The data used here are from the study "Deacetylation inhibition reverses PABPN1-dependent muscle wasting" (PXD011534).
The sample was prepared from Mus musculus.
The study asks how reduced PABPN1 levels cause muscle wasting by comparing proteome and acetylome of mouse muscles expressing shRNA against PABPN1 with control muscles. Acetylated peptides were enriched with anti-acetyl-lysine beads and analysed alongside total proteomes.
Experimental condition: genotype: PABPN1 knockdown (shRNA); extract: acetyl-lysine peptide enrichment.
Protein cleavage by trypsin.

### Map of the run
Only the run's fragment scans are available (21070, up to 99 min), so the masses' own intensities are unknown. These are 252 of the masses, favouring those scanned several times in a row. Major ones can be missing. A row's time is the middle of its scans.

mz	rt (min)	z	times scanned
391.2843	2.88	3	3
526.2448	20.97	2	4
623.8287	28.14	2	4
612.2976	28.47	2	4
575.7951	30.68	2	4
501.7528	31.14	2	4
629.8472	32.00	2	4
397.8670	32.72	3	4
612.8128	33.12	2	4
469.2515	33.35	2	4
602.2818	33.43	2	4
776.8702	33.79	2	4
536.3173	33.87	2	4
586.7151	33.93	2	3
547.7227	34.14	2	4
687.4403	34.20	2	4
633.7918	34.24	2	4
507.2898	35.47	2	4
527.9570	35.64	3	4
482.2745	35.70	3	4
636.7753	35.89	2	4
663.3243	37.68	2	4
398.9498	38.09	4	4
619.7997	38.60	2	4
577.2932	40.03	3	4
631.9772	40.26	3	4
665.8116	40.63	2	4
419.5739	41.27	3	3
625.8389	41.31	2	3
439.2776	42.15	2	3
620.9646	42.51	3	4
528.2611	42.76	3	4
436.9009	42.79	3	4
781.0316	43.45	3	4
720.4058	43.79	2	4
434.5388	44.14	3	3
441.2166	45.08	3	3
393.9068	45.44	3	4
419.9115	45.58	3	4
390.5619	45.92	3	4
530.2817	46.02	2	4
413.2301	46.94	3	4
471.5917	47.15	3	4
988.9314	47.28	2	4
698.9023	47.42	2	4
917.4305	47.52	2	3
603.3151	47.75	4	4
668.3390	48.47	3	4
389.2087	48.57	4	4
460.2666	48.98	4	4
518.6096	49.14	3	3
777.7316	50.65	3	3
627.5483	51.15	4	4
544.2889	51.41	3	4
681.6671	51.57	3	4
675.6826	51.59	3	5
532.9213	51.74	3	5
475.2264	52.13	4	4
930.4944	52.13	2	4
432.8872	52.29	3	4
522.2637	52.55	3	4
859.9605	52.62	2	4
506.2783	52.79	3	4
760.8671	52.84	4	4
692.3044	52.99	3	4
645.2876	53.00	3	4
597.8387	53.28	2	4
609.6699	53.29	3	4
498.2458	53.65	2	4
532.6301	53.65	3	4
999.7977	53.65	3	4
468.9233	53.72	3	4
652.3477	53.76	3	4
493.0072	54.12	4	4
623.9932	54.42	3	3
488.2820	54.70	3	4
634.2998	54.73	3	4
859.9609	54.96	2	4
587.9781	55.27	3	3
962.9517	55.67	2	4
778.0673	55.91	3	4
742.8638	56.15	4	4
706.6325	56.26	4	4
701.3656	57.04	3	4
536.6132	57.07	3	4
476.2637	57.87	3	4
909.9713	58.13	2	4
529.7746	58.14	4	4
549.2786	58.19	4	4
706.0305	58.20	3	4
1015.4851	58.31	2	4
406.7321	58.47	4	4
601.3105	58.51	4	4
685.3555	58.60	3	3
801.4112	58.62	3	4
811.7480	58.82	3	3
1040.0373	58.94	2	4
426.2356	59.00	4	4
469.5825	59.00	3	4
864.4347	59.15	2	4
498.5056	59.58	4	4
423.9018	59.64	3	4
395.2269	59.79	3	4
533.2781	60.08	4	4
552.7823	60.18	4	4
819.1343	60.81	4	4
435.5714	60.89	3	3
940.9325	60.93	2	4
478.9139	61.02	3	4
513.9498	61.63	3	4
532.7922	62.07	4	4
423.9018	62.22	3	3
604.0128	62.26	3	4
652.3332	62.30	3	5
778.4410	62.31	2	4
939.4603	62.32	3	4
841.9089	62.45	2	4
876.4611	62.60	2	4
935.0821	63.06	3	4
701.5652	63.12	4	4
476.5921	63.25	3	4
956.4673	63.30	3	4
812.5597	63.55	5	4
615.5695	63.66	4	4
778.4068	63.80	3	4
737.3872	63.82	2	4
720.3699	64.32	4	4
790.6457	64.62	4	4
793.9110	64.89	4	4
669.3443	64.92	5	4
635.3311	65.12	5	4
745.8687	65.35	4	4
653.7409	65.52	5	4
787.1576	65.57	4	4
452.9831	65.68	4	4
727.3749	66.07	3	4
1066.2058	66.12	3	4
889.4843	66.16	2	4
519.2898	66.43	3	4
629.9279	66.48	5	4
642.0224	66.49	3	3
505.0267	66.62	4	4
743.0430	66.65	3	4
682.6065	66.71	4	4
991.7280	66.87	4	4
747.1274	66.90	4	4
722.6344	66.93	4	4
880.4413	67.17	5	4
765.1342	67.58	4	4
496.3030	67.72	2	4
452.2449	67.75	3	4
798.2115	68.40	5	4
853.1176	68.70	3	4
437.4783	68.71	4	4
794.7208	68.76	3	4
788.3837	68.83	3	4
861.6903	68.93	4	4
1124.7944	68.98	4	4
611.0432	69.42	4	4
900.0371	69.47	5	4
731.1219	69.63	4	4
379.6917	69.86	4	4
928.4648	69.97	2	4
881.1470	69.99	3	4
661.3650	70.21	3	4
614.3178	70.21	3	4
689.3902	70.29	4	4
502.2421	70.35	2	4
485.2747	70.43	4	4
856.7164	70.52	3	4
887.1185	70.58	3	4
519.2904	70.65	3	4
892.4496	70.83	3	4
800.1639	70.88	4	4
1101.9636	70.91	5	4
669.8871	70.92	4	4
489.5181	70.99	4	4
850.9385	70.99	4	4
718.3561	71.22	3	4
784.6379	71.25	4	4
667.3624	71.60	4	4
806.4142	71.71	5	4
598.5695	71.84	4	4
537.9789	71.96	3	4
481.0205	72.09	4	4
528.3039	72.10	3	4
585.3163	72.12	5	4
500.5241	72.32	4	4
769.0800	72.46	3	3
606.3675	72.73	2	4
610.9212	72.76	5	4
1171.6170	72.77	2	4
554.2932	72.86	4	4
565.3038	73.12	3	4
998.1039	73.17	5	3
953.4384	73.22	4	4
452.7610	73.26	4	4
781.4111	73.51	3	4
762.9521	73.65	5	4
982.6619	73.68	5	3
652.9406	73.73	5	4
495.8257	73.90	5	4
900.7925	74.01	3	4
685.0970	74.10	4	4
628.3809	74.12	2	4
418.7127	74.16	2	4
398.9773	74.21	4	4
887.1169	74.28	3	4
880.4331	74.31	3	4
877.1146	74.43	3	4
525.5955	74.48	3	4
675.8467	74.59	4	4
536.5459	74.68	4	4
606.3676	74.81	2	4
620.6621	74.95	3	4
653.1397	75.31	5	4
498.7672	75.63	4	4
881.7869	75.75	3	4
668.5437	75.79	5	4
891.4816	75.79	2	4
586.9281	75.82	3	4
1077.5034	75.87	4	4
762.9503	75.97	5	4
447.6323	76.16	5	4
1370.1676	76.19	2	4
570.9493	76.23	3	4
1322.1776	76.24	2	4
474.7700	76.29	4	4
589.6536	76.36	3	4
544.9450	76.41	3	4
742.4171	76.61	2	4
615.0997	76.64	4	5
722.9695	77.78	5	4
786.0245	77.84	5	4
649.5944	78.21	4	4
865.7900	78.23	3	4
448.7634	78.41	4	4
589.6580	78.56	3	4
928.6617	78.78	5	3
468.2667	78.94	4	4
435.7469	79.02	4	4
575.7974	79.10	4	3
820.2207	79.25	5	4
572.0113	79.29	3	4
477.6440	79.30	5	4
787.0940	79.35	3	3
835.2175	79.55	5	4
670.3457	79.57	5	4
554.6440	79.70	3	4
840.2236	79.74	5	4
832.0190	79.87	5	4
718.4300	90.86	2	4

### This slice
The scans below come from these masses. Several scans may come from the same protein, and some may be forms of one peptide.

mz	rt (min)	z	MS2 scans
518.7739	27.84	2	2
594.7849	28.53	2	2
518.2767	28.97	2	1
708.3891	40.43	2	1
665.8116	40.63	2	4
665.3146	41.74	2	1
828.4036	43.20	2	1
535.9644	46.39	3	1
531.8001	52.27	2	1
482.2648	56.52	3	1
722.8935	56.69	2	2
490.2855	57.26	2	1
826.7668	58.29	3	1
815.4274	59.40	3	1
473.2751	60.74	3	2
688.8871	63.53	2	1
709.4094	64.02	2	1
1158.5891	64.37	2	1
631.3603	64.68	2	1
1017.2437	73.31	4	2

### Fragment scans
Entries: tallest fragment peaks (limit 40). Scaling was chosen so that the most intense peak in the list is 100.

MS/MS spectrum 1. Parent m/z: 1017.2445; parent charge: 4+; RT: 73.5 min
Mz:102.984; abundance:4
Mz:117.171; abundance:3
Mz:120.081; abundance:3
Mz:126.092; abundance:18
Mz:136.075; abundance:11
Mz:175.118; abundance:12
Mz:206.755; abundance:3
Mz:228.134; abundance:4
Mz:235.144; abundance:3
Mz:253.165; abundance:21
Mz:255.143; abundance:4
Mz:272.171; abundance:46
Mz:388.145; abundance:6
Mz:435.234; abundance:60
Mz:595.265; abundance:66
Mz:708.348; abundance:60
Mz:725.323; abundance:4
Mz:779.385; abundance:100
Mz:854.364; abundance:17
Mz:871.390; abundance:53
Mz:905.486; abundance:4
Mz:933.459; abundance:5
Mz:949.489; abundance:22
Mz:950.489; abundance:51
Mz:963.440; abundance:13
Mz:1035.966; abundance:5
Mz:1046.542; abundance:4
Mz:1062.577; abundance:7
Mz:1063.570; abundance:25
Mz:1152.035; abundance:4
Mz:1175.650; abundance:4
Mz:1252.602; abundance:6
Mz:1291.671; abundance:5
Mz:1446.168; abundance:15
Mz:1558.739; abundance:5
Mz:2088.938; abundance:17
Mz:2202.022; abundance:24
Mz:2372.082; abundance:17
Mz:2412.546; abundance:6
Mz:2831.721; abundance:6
Call: no reliable match

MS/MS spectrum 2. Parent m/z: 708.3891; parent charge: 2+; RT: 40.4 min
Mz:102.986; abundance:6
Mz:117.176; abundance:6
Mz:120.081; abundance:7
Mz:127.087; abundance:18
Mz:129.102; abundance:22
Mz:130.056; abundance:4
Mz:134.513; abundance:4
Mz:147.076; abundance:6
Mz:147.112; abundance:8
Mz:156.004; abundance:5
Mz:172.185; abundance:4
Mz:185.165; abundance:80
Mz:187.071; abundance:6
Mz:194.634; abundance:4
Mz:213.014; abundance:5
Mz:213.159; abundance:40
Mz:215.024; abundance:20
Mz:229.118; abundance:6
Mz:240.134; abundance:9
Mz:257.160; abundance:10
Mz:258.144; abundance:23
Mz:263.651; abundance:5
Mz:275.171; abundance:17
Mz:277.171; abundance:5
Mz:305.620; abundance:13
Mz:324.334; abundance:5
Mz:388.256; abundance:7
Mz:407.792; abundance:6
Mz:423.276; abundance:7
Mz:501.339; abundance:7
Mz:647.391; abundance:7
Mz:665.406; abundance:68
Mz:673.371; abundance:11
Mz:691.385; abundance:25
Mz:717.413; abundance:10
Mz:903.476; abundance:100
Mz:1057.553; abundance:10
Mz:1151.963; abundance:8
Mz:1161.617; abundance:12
Call: LVEK[Acetyl]GETDLIQK with an M+1 precursor [0.99]
Source protein: Leucine-rich PPR motif-containing protein, mitochondrial (Lrpprc, Q6PB66)
Peaks accounted for:
y1-H2O 129.102
y1 147.112
a2 185.165
internal GE 187.071
b2 213.159
internal VE 229.118
y2-H2O 257.160
y2-NH3 258.144
y2 275.171
y3 388.256
y4 501.339
y6 717.413
y8 903.476

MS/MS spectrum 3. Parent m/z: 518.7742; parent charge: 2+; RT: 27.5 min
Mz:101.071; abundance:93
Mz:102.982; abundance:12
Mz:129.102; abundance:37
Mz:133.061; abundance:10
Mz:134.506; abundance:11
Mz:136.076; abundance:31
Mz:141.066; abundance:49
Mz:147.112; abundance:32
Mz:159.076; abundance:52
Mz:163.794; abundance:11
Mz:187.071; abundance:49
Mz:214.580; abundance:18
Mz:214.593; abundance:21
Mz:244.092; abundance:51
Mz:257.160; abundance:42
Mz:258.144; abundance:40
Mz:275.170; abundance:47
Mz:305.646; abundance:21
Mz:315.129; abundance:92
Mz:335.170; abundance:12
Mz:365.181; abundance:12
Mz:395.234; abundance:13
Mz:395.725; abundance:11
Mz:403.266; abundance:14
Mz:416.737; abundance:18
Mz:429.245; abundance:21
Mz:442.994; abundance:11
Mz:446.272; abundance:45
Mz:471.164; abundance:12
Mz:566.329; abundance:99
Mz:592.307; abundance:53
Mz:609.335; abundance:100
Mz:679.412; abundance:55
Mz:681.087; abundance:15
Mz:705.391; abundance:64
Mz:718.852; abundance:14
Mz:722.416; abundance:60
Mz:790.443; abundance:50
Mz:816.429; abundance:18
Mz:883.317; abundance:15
Call: ADQLYK[Carbamyl]QK [0.90]
Source protein: Pyruvate dehydrogenase E1 component subunit alpha, somatic form, mitochondrial (Pdha1, P35486) (or a close relative)
Peaks accounted for:
imm(Q) 101.071
y1-H2O 129.102
imm(Y) 136.076
y1 147.112
a2 159.076
b2 187.071
internal DQ 244.092
y2-H2O 257.160
y2-NH3 258.144
y2 275.170
b3 315.129
internal YK[Carbamyl] 335.170
y3-NH3 429.245
y3 446.272
y4-NH3 592.307
y4 609.335
y5-NH3 705.391
y5 722.416

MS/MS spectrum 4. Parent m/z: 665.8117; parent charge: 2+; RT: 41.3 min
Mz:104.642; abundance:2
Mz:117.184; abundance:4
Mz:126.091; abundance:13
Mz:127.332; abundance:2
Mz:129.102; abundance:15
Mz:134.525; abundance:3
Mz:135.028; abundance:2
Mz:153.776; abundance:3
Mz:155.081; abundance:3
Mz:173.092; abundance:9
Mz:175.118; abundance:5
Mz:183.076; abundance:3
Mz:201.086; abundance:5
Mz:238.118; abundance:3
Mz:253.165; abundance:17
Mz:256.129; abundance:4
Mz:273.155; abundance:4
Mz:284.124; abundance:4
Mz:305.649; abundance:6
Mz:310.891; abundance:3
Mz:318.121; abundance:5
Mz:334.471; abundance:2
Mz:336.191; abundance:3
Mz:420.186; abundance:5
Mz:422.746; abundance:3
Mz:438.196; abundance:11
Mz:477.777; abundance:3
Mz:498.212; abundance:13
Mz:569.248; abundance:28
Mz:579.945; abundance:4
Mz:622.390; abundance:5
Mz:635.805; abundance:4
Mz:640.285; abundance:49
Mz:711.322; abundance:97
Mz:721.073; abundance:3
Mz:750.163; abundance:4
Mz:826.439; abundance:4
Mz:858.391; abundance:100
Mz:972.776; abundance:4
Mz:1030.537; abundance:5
Call: EATK[Acetyl]FAAAYC[Carbamidomethyl]R with an M+1 precursor [0.99]
Source protein: Pyruvate dehydrogenase E1 component subunit alpha, somatic form, mitochondrial (Pdha1, P35486)
Peaks accounted for:
imm(K(ac)-NH3) 126.091
a2 173.092
y1 175.118
b2-H2O 183.076
b2 201.086
b3-H2O 284.124
y2-NH3 318.121
y3 498.212
y4 569.248
y5 640.285
y6 711.322
y7 858.391

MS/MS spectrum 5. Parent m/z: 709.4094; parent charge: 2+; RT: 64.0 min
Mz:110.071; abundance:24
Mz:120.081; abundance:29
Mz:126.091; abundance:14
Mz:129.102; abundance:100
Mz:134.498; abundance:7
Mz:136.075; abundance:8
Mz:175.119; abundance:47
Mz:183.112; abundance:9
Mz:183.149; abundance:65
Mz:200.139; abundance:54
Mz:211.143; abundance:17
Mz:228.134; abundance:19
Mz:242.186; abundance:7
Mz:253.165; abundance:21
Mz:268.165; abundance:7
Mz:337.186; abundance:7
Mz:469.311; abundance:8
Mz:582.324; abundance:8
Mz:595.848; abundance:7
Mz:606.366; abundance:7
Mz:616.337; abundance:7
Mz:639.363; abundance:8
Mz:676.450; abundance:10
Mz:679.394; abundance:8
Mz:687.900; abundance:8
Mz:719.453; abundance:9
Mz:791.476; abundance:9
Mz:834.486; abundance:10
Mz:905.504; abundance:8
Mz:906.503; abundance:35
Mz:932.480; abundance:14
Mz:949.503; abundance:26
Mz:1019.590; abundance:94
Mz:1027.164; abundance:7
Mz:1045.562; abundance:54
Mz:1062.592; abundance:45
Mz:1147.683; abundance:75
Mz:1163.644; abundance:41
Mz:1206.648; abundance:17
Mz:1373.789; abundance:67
Call: NLKLDDLFLK[Carbamyl]R [0.80]
Source protein: Leucine-rich PPR motif-containing protein, mitochondrial (Lrpprc, Q6PB66), if the peptide is right
Peaks accounted for:
imm(F) 120.081
y1 175.119
a2 200.139
b2 228.134
b4 469.311
y9^2 595.848
y4 606.366
y5 719.453
y6 834.486
y7-NH3 932.480
y7 949.503
y8-NH3 1045.562
y8 1062.592

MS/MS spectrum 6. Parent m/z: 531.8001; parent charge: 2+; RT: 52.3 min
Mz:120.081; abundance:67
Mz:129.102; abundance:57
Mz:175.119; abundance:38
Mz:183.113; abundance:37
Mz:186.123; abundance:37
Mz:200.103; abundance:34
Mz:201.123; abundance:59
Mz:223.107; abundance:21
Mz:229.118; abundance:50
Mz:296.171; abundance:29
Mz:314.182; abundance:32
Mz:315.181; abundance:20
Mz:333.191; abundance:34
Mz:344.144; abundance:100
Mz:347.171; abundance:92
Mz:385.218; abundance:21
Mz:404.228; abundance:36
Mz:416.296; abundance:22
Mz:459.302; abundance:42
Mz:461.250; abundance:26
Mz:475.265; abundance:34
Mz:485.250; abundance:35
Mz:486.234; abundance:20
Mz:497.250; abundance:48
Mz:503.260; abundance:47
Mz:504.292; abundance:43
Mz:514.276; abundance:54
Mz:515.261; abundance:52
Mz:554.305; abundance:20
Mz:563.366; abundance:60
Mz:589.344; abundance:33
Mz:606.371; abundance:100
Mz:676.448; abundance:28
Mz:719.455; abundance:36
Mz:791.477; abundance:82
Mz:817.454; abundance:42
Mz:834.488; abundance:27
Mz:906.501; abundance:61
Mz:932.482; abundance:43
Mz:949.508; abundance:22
Call: LDDLFLK[Carbamyl]R [0.85]
Source protein: Leucine-rich PPR motif-containing protein, mitochondrial (Lrpprc, Q6PB66)
Peaks accounted for:
imm(F) 120.081
y1 175.119
a2 201.123
b2 229.118
b3 344.144
y3 459.302
y4-NH3 589.344
y4 606.371
y5 719.455
y6-NH3 817.454
y6 834.488
y7-NH3 932.482
y7 949.508

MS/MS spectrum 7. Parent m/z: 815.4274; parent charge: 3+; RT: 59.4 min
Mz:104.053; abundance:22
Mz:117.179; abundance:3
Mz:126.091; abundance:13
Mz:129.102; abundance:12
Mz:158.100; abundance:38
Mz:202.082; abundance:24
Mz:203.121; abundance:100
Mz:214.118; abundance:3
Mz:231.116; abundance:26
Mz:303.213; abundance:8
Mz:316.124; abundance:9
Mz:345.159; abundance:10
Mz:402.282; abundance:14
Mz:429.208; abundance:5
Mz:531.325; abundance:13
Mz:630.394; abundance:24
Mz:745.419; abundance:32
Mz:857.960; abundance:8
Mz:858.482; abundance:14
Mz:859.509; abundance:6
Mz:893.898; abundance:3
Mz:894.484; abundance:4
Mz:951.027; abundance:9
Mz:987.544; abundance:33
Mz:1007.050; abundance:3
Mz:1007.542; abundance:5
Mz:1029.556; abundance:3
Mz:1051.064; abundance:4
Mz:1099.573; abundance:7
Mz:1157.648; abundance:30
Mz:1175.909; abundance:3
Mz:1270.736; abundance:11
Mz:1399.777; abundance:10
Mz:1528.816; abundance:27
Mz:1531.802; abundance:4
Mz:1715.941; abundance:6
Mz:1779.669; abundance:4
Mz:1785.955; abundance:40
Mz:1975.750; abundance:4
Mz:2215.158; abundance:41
Call: MVNSNLASVEELK[Acetyl]EIDVEVRK [0.99]
Source protein: Pyruvate dehydrogenase E1 component subunit alpha, somatic form, mitochondrial (Pdha1, P35486)
Peaks accounted for:
imm(M) 104.053
imm(K(ac)-NH3) 126.091
y1-H2O 129.102
internal NS 202.082
a2 203.121
internal VN 214.118
b2 231.116
y2 303.213
internal NSN 316.124
b3 345.159
y3 402.282
internal NSNL 429.208
y4 531.325
y5 630.394
y6 745.419
y14^2 857.960
y8 987.544
y17^2 1007.050
y9 1157.648
y10 1270.736
y11 1399.777
y12 1528.816
y15 1785.955

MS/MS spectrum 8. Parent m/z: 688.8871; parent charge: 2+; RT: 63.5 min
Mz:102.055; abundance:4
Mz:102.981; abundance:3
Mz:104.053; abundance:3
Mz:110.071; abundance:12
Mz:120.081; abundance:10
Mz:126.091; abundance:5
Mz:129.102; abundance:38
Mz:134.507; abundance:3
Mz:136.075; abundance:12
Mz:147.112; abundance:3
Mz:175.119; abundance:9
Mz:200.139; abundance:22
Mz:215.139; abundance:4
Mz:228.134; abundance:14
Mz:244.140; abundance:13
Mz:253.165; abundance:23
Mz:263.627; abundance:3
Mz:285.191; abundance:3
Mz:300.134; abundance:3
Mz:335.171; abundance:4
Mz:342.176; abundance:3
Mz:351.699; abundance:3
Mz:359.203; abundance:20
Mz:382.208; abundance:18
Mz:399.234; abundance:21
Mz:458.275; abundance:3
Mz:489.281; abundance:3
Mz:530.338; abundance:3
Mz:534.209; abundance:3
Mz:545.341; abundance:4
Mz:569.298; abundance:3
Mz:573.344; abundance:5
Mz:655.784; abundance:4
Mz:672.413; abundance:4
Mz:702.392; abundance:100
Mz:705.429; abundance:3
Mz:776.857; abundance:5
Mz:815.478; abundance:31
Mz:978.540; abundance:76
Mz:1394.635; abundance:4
Call: NLK[Acetyl]YLPFVPSR with an M+1 precursor [0.99]
Source protein: Fibromodulin (Fmod, P50608)
Peaks accounted for:
imm(F) 120.081
imm(K(ac)-NH3) 126.091
imm(Y) 136.075
y1 175.119
a2 200.139
b2 228.134
y2-H2O 244.140
y3-NH3 342.176
y6^2 351.699
y3 359.203
y7-H2O^2 399.234
y4 458.275
y6 702.392
y7 815.478
y8 978.540

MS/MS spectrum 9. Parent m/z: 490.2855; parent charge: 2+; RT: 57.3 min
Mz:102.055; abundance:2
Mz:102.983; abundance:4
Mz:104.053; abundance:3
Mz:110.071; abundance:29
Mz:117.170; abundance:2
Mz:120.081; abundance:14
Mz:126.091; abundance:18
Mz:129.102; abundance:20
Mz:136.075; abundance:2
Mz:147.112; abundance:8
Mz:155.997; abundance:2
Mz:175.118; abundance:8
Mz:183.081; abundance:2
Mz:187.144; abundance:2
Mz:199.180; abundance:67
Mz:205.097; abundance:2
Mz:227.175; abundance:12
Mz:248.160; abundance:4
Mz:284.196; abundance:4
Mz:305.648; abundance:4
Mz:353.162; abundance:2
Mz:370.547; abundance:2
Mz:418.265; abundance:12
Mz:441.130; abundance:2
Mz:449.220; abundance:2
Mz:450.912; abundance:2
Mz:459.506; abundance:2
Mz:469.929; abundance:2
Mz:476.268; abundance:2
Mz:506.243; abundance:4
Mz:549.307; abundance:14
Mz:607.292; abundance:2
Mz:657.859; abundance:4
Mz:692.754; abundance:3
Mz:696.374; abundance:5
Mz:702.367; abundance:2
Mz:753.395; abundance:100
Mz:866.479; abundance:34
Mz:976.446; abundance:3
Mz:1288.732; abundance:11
Call: ILGFMK[Acetyl]TK [0.99]
Source protein: Leucine-rich PPR motif-containing protein, mitochondrial (Lrpprc, Q6PB66)
Peaks accounted for:
imm(M) 104.053
imm(F) 120.081
imm(K(ac)-NH3) 126.091
y1-H2O 129.102
y1 147.112
a2 199.180
internal GF 205.097
b2 227.175
y2 248.160
b3 284.196
y3 418.265
internal FMK[Acetyl] 449.220
internal GFMK[Acetyl] 506.243
y4 549.307
y5 696.374
y6 753.395
y7 866.479

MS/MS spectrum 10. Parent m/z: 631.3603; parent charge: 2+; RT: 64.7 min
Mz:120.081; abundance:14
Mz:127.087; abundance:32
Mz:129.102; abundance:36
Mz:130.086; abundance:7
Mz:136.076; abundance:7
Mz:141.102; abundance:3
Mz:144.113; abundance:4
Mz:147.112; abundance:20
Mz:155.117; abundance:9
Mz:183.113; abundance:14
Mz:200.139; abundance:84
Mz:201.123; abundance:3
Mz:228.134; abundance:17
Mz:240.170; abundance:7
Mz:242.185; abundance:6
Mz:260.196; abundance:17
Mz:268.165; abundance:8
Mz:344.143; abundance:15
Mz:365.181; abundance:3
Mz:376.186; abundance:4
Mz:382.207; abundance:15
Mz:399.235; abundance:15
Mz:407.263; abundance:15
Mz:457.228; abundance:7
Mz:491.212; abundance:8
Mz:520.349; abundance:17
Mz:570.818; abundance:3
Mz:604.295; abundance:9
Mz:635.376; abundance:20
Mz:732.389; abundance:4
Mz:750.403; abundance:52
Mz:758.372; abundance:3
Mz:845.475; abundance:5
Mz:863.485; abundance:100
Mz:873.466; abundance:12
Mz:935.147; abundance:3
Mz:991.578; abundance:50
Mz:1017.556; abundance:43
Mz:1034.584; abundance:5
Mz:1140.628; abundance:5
Call: NLK[Acetyl]LDDLFLK with an M+1 precursor [0.99]
Source protein: Leucine-rich PPR motif-containing protein, mitochondrial (Lrpprc, Q6PB66)
Peaks accounted for:
imm(F) 120.081
y1-H2O 129.102
y1-NH3 130.086
y1 147.112
a2 200.139
b2 228.134
y2-H2O 242.185
y2 260.196
internal LDD 344.143
internal DLF 376.186
y3 407.263
internal LDDL 457.228
internal DDLF 491.212
y4 520.349
y5 635.376
y6-H2O 732.389
y6 750.403
y7-H2O 845.475
y7 863.485

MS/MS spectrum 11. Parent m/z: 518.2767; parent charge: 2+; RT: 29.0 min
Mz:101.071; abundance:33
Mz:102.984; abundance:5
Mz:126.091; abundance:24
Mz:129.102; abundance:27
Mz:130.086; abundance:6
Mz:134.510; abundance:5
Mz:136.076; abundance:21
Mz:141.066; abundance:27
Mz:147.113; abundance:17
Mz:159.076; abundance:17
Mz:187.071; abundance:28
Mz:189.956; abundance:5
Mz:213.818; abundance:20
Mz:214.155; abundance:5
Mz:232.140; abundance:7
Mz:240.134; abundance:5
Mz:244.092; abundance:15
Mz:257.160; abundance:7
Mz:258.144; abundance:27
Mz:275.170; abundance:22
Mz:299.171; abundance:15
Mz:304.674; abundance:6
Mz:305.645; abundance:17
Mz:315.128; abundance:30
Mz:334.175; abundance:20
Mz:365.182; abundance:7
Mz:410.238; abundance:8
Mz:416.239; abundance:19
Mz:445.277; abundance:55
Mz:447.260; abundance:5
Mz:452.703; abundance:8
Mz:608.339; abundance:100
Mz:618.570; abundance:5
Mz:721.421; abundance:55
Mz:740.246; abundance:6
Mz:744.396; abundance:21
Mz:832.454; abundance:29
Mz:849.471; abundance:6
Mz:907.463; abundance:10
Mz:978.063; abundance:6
Relative to scan 3, the neutral mass is about 0.99 Da lighter. Shared peaks include scan 3's b2, b3, y1 and y2. Moved by the same mass: scan 3's y3 to 445.277, y4 to 608.339, y5 to 721.421.
Call: ADQLYK[Acetyl]QK [0.99]
Source protein: Pyruvate dehydrogenase E1 component subunit alpha, somatic form, mitochondrial (Pdha1, P35486) (or a close relative)
Peaks accounted for:
imm(Q) 101.071
imm(K(ac)-NH3) 126.091
y1-H2O 129.102
y1-NH3 130.086
imm(Y) 136.076
y1 147.113
a2 159.076
b2 187.071
internal DQ 244.092
y2-H2O 257.160
y2-NH3 258.144
y2 275.170
internal K[Acetyl]Q 299.171
y4^2 304.674
b3 315.128
internal YK[Acetyl] 334.175
y3 445.277
internal LYK[Acetyl] 447.260
y4 608.339
y5 721.421
y6-NH3 832.454
y6 849.471

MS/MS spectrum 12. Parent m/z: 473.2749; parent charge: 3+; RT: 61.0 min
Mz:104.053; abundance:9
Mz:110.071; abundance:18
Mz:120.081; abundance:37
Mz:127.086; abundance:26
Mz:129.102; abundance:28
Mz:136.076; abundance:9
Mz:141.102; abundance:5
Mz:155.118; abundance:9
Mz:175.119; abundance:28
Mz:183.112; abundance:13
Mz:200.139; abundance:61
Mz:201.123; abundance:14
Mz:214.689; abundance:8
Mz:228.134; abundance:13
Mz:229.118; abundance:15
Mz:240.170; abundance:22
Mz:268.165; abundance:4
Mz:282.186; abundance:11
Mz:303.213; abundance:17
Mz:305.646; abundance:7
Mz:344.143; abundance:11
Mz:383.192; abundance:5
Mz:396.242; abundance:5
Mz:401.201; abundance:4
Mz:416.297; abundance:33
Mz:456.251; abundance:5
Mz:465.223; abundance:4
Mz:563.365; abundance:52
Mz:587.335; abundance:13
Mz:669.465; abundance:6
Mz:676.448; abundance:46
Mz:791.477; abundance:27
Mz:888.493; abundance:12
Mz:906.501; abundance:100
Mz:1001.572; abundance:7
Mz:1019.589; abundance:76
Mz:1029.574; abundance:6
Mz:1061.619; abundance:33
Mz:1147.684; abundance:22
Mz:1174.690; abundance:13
Call: NLK[Acetyl]LDDLFLKR with an M+1 precursor [0.70]; N[Deamidated]LK[Acetyl]LDDLFLKR [0.20]
Either deamidation, or the instrument picked a heavier isotope.
Source protein: Leucine-rich PPR motif-containing protein, mitochondrial (Lrpprc, Q6PB66)
Peaks accounted for under the best match:
imm(F) 120.081
y1 175.119
a2 200.139
internal LD-CO 201.123
b2 228.134
internal LD 229.118
y4^2 282.186
y2 303.213
internal LDD 344.143
y6^2 396.242
y3 416.297
y4 563.365
y5 676.448
y6 791.477
y7-H2O 888.493
y7 906.501
y8-H2O 1001.572
y8 1019.589

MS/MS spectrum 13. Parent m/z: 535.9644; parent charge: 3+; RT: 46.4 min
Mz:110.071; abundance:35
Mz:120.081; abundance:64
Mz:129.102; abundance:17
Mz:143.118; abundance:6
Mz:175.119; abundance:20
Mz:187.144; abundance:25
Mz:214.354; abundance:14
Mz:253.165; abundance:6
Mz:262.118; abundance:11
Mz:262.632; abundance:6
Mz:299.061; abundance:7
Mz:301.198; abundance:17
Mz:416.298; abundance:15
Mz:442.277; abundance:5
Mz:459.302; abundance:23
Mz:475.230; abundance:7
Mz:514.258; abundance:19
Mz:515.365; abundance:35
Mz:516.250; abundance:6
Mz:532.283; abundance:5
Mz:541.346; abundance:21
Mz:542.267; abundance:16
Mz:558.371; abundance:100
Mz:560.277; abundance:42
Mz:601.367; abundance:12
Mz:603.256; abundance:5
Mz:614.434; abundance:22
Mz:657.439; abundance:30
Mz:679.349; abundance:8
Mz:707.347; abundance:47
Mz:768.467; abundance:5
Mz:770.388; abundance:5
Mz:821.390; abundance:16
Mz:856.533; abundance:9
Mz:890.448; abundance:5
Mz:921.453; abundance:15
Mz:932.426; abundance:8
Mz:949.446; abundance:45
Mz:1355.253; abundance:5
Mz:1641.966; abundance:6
Call: RTNSTFNQVVLK[Carbamyl]R [0.90]
Source protein: Large ribosomal subunit protein eL18 (Rpl18, P35980)
Peaks accounted for:
imm(F) 120.081
y1 175.119
internal FN 262.118
y3-NH3 442.277
y3 459.302
b8^2 475.230
b9-NH3^2 516.250
a5 532.283
y4-NH3 541.346
b5-H2O 542.267
y4 558.371
b5 560.277
y5 657.439
a6 679.349
b6 707.347
y6-NH3 768.467
b7 821.390
a8 921.453
b8-NH3 932.426
b8 949.446

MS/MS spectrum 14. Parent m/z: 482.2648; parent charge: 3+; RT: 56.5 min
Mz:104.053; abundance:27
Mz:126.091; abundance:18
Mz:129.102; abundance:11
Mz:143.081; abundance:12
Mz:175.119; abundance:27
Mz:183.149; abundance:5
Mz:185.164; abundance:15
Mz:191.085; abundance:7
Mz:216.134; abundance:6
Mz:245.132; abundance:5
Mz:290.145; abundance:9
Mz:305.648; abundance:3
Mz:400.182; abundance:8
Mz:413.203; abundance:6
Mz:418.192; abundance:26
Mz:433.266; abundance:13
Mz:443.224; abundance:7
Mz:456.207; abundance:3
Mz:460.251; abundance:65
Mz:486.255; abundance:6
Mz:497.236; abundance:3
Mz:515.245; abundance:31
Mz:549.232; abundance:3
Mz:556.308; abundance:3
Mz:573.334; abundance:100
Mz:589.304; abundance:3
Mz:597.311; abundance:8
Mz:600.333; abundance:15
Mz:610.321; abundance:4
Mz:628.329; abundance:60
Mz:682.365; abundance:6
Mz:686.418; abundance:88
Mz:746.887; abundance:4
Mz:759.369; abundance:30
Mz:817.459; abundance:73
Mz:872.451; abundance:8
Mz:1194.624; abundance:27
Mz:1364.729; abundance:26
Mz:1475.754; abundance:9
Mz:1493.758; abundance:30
Call: SKSDPIMLLK[Acetyl]DR [0.99]
Source protein: Pyruvate dehydrogenase E1 component subunit alpha, somatic form, mitochondrial (Pdha1, P35486)
Peaks accounted for:
imm(M) 104.053
imm(K(ac)-NH3) 126.091
b3-H2O^2 143.081
y1 175.119
b2 216.134
internal IM 245.132
y2 290.145
b4-H2O 400.182
internal SDPI 413.203
b4 418.192
y3-NH3 443.224
y3 460.251
b5-H2O 497.236
b5 515.245
y4-NH3 556.308
y4 573.334
a6 600.333
b6-H2O 610.321
b6 628.329
y5 686.418
b7 759.369
y6 817.459
b8 872.451

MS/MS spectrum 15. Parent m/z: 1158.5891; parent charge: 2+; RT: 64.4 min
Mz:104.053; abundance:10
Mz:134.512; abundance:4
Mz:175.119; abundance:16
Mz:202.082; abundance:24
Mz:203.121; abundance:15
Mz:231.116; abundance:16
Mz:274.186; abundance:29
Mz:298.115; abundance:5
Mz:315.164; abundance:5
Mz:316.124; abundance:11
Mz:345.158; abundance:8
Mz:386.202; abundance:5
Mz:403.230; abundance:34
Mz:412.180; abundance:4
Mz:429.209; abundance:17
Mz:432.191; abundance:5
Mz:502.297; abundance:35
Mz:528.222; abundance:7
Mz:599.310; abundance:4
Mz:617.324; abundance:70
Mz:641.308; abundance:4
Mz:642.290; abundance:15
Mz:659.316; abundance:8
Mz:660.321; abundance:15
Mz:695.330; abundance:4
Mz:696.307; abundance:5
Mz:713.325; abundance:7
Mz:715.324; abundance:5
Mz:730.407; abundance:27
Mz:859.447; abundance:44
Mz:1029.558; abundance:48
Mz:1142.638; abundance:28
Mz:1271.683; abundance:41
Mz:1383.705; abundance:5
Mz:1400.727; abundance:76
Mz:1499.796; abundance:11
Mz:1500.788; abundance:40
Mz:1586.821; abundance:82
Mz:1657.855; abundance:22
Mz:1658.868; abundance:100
Relative to scan 7, this peptide measures about 128.10 Da lighter. Shared peaks include scan 7's b2 and b3. Moved by the same mass: scan 7's y2 to 175.119 (y1 here), y3 to 274.186 (y2 here), y4 to 403.230 (y3 here), y5 to 502.297 (y4 here), y6 to 617.324 (y5 here).
Call: MVNSNLASVEELK[Acetyl]EIDVEVR [0.99]
Source protein: Pyruvate dehydrogenase E1 component subunit alpha, somatic form, mitochondrial (Pdha1, P35486)
Peaks accounted for:
imm(M) 104.053
y1 175.119
internal NS 202.082
a2 203.121
b2 231.116
y2 274.186
internal NSN-H2O 298.115
internal SNL 315.164
internal NSN 316.124
b3 345.158
y3-NH3 386.202
y3 403.230
internal NSNL 429.209
b4 432.191
y4 502.297
b5-H2O 528.222
y5-H2O 599.310
y5 617.324
b6-H2O 641.308
b6-NH3 642.290
b6 659.316
b7-NH3 713.325
y6 730.407
y7 859.447
y8 1029.558
y9 1142.638
y10 1271.683
y11-NH3 1383.705
y11 1400.727
y12 1499.796
y13 1586.821
y14 1657.855

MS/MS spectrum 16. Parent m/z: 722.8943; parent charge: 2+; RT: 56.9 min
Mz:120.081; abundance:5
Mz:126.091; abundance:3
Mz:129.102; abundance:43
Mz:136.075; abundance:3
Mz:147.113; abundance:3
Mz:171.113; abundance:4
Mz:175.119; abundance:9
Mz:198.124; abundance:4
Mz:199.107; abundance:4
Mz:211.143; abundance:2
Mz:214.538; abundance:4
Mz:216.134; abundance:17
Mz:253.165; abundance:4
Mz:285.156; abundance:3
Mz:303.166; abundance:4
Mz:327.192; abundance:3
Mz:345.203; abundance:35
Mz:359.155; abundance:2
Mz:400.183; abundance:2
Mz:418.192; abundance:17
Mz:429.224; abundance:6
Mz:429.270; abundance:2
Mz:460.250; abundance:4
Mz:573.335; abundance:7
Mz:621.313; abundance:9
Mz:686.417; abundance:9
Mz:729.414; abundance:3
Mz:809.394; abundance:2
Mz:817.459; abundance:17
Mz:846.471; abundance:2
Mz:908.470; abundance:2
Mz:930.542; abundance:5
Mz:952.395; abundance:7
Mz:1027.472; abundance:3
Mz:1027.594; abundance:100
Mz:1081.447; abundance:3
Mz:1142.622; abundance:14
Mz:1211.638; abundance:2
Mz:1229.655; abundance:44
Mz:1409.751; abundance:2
Same neutral mass as scan 14, at another charge and at about the same time. The peaks in common include that scan's b2, b4, y1, y3, y4, y5 and y6.
Call: SKSDPIMLLK[Acetyl]DR [0.99]
Source protein: Pyruvate dehydrogenase E1 component subunit alpha, somatic form, mitochondrial (Pdha1, P35486)
Peaks accounted for:
imm(K(ac)-NH3) 126.091
y1 175.119
b2-H2O 198.124
b2-NH3 199.107
internal PI 211.143
b2 216.134
b3-H2O 285.156
b3 303.166
b4-H2O 400.183
b4 418.192
y3 460.250
y4 573.335
y5 686.417
y6 817.459
y7 930.542
y8 1027.594
y9 1142.622
y10-H2O 1211.638
y10 1229.655

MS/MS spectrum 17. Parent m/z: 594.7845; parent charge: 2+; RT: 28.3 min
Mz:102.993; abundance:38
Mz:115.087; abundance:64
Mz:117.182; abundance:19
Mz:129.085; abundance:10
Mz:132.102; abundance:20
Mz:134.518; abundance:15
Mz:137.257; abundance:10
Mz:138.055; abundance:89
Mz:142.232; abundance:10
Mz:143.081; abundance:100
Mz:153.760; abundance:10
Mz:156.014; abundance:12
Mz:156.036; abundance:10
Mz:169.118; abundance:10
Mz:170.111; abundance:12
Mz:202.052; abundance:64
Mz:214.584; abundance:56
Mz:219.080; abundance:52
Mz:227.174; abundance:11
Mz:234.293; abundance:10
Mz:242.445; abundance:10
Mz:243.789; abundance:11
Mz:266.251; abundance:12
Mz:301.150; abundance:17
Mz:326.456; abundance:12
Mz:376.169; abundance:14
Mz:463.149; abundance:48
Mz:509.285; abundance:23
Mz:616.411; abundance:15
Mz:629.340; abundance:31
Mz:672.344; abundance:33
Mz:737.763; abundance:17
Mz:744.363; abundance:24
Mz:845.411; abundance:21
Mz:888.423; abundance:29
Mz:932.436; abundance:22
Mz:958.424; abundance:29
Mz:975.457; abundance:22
Call: AAASTDYYK[Carbamyl]R [0.90]
Source protein: Pyruvate dehydrogenase E1 component subunit alpha, somatic form, mitochondrial (Pdha1, P35486)
Peaks accounted for:
a2 115.087
b2 143.081
b4 301.150
y3 509.285
y4 672.344
y6 888.423
y7-NH3 958.424
y7 975.457

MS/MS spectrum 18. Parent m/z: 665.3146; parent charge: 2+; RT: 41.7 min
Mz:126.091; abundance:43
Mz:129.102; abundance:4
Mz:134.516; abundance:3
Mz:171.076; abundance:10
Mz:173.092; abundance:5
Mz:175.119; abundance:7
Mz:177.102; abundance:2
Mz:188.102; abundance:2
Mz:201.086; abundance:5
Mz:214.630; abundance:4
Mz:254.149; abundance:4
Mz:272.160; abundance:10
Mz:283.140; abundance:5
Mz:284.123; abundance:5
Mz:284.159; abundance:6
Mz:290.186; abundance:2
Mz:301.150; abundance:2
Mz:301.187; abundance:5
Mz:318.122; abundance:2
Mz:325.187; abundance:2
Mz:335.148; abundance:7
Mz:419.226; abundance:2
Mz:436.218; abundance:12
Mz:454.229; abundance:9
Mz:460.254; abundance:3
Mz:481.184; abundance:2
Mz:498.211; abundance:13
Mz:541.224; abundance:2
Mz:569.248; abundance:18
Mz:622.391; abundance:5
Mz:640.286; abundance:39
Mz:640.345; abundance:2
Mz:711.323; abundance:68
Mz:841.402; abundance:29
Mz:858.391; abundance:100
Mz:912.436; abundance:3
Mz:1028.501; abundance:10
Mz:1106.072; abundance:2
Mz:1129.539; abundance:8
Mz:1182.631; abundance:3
Call: EATK[Acetyl]FAAAYC[Carbamidomethyl]R [0.99]
Source protein: Pyruvate dehydrogenase E1 component subunit alpha, somatic form, mitochondrial (Pdha1, P35486)
Peaks accounted for:
imm(K(ac)-NH3) 126.091
a2 173.092
y1 175.119
b2 201.086
internal TK[Acetyl]-H2O 254.149
internal TK[Acetyl] 272.160
b3-H2O 284.123
b5-H2O^2 301.150
y2-NH3 318.122
y2 335.148
internal TK[Acetyl]F 419.226
b4-H2O 454.229
internal K[Acetyl]FAA 460.254
y3-NH3 481.184
y3 498.211
y4 569.248
y5 640.286
y6 711.323
y7 858.391
y8 1028.501
y9 1129.539

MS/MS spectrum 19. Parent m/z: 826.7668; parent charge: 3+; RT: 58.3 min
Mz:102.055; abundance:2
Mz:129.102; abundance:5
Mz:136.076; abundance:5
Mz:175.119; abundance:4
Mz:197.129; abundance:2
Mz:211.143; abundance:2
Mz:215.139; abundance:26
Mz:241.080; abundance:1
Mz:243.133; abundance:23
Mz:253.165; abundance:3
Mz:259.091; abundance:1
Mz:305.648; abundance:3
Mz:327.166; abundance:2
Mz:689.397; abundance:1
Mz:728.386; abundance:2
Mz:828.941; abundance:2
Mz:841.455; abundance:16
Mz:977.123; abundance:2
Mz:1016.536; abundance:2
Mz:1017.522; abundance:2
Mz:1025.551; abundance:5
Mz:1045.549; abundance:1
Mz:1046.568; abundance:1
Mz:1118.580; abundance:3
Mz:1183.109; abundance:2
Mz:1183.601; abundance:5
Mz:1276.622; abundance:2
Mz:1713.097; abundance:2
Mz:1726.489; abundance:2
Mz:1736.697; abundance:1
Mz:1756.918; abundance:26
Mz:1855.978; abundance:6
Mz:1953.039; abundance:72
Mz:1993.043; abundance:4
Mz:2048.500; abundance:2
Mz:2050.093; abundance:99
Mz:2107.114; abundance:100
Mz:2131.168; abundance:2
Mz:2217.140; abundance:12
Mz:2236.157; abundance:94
Call: LEEGPPVTTVLTREDGLK[Acetyl]YYR [0.99]
Source protein: Pyruvate dehydrogenase E1 component subunit alpha, somatic form, mitochondrial (Pdha1, P35486)
Peaks accounted for:
imm(E) 102.055
imm(Y) 136.076
y1 175.119
internal PV 197.129
a2 215.139
internal EE-H2O 241.080
b2 243.133
internal EE 259.091
y11^2 728.386
y6 841.455
y17-H2O^2 1016.536
y17^2 1025.551
y18-NH3^2 1045.549
y19^2 1118.580
y20^2 1183.109
y14 1756.918
y15 1855.978
y16 1953.039
y17 2050.093
y18 2107.114
y19 2236.157

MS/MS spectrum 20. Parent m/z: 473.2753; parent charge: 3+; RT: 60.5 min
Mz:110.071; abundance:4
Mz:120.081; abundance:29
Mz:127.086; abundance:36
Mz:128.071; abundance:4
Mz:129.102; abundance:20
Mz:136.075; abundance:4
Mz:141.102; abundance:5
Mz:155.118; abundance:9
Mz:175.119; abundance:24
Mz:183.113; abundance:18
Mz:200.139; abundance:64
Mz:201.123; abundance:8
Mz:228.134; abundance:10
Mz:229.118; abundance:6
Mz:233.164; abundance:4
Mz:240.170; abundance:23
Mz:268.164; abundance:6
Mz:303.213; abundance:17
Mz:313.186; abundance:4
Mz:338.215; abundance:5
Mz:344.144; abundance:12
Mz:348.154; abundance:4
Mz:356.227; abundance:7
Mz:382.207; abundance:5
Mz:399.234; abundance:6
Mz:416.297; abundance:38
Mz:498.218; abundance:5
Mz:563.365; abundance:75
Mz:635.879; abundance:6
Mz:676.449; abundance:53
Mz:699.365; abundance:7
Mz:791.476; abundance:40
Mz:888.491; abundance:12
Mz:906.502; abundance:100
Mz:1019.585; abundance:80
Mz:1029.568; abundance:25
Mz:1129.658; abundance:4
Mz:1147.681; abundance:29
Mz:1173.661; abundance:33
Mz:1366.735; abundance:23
Call: NLK[Acetyl]LDDLFLKR with an M+1 precursor [0.85]; N[Deamidated]LK[Acetyl]LDDLFLKR [0.10]
Either deamidation, or the instrument picked a heavier isotope.
Source protein: Leucine-rich PPR motif-containing protein, mitochondrial (Lrpprc, Q6PB66)
Peaks accounted for under the best match:
imm(F) 120.081
y1 175.119
a2 200.139
internal LD-CO 201.123
b2 228.134
internal LD 229.118
y2 303.213
internal LDD 344.144
y3 416.297
y4 563.365
y5 676.449
y6 791.476
y7-H2O 888.491
y7 906.502
y8 1019.585

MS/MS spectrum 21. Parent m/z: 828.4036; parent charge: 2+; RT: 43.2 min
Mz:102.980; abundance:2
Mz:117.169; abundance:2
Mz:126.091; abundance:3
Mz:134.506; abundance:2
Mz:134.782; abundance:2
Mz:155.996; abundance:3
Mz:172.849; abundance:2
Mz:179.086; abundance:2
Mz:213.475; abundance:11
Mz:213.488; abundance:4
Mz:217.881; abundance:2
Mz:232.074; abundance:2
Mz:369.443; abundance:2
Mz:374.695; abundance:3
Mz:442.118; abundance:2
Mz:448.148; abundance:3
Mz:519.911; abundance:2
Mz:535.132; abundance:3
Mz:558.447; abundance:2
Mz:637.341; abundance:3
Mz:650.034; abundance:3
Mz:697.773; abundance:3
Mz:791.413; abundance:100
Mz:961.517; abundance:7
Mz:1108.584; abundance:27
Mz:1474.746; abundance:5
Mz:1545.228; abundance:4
Call: not identified

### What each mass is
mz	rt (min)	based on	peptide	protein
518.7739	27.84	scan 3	ADQLYK[Carbamyl]QK	Pdha1 (or a close relative)
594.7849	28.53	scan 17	AAASTDYYK[Carbamyl]R	Pdha1
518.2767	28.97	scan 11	ADQLYK[Acetyl]QK	Pdha1 (or a close relative)
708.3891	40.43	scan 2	LVEK[Acetyl]GETDLIQK with an M+1 precursor	Lrpprc
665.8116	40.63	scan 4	EATK[Acetyl]FAAAYC[Carbamidomethyl]R with an M+1 precursor	Pdha1
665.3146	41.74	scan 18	EATK[Acetyl]FAAAYC[Carbamidomethyl]R	Pdha1
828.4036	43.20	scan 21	not assigned	-
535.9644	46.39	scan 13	RTNSTFNQVVLK[Carbamyl]R	Rpl18
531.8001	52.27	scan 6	LDDLFLK[Carbamyl]R	Lrpprc
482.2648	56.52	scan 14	SKSDPIMLLK[Acetyl]DR	Pdha1
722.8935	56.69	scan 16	SKSDPIMLLK[Acetyl]DR	Pdha1
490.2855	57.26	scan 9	ILGFMK[Acetyl]TK	Lrpprc
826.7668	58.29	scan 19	LEEGPPVTTVLTREDGLK[Acetyl]YYR	Pdha1
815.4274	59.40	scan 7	MVNSNLASVEELK[Acetyl]EIDVEVRK	Pdha1
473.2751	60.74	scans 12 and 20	NLK[Acetyl]LDDLFLKR with an M+1 precursor	Lrpprc
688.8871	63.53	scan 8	NLK[Acetyl]YLPFVPSR with an M+1 precursor	Fmod
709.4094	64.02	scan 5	NLKLDDLFLK[Carbamyl]R (uncertain)	Lrpprc, if the peptide is right
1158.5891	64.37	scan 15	MVNSNLASVEELK[Acetyl]EIDVEVR	Pdha1
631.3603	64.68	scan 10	NLK[Acetyl]LDDLFLK with an M+1 precursor	Lrpprc
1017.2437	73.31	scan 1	not assigned	-

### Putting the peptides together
- Scans 2, 6, 9, 10, 12 and 20: 5 peptides of Leucine-rich PPR motif-containing protein, mitochondrial (Lrpprc, Q6PB66). These scans cover residues 218-225, 864-875 and 1346-1356 of its 1392 residues. Scan 5 may belong here too.
- Scans 3, 4, 7, 11, 14, 15, 16, 17, 18 and 19: 7 peptides of Pyruvate dehydrogenase E1 component subunit alpha, somatic form, mitochondrial (Pdha1, P35486). These scans cover residues 46-66, 78-85, 236-245, 264-274 and 312-344 of its 390 residues. 1 of the peptides could also come from a close relative.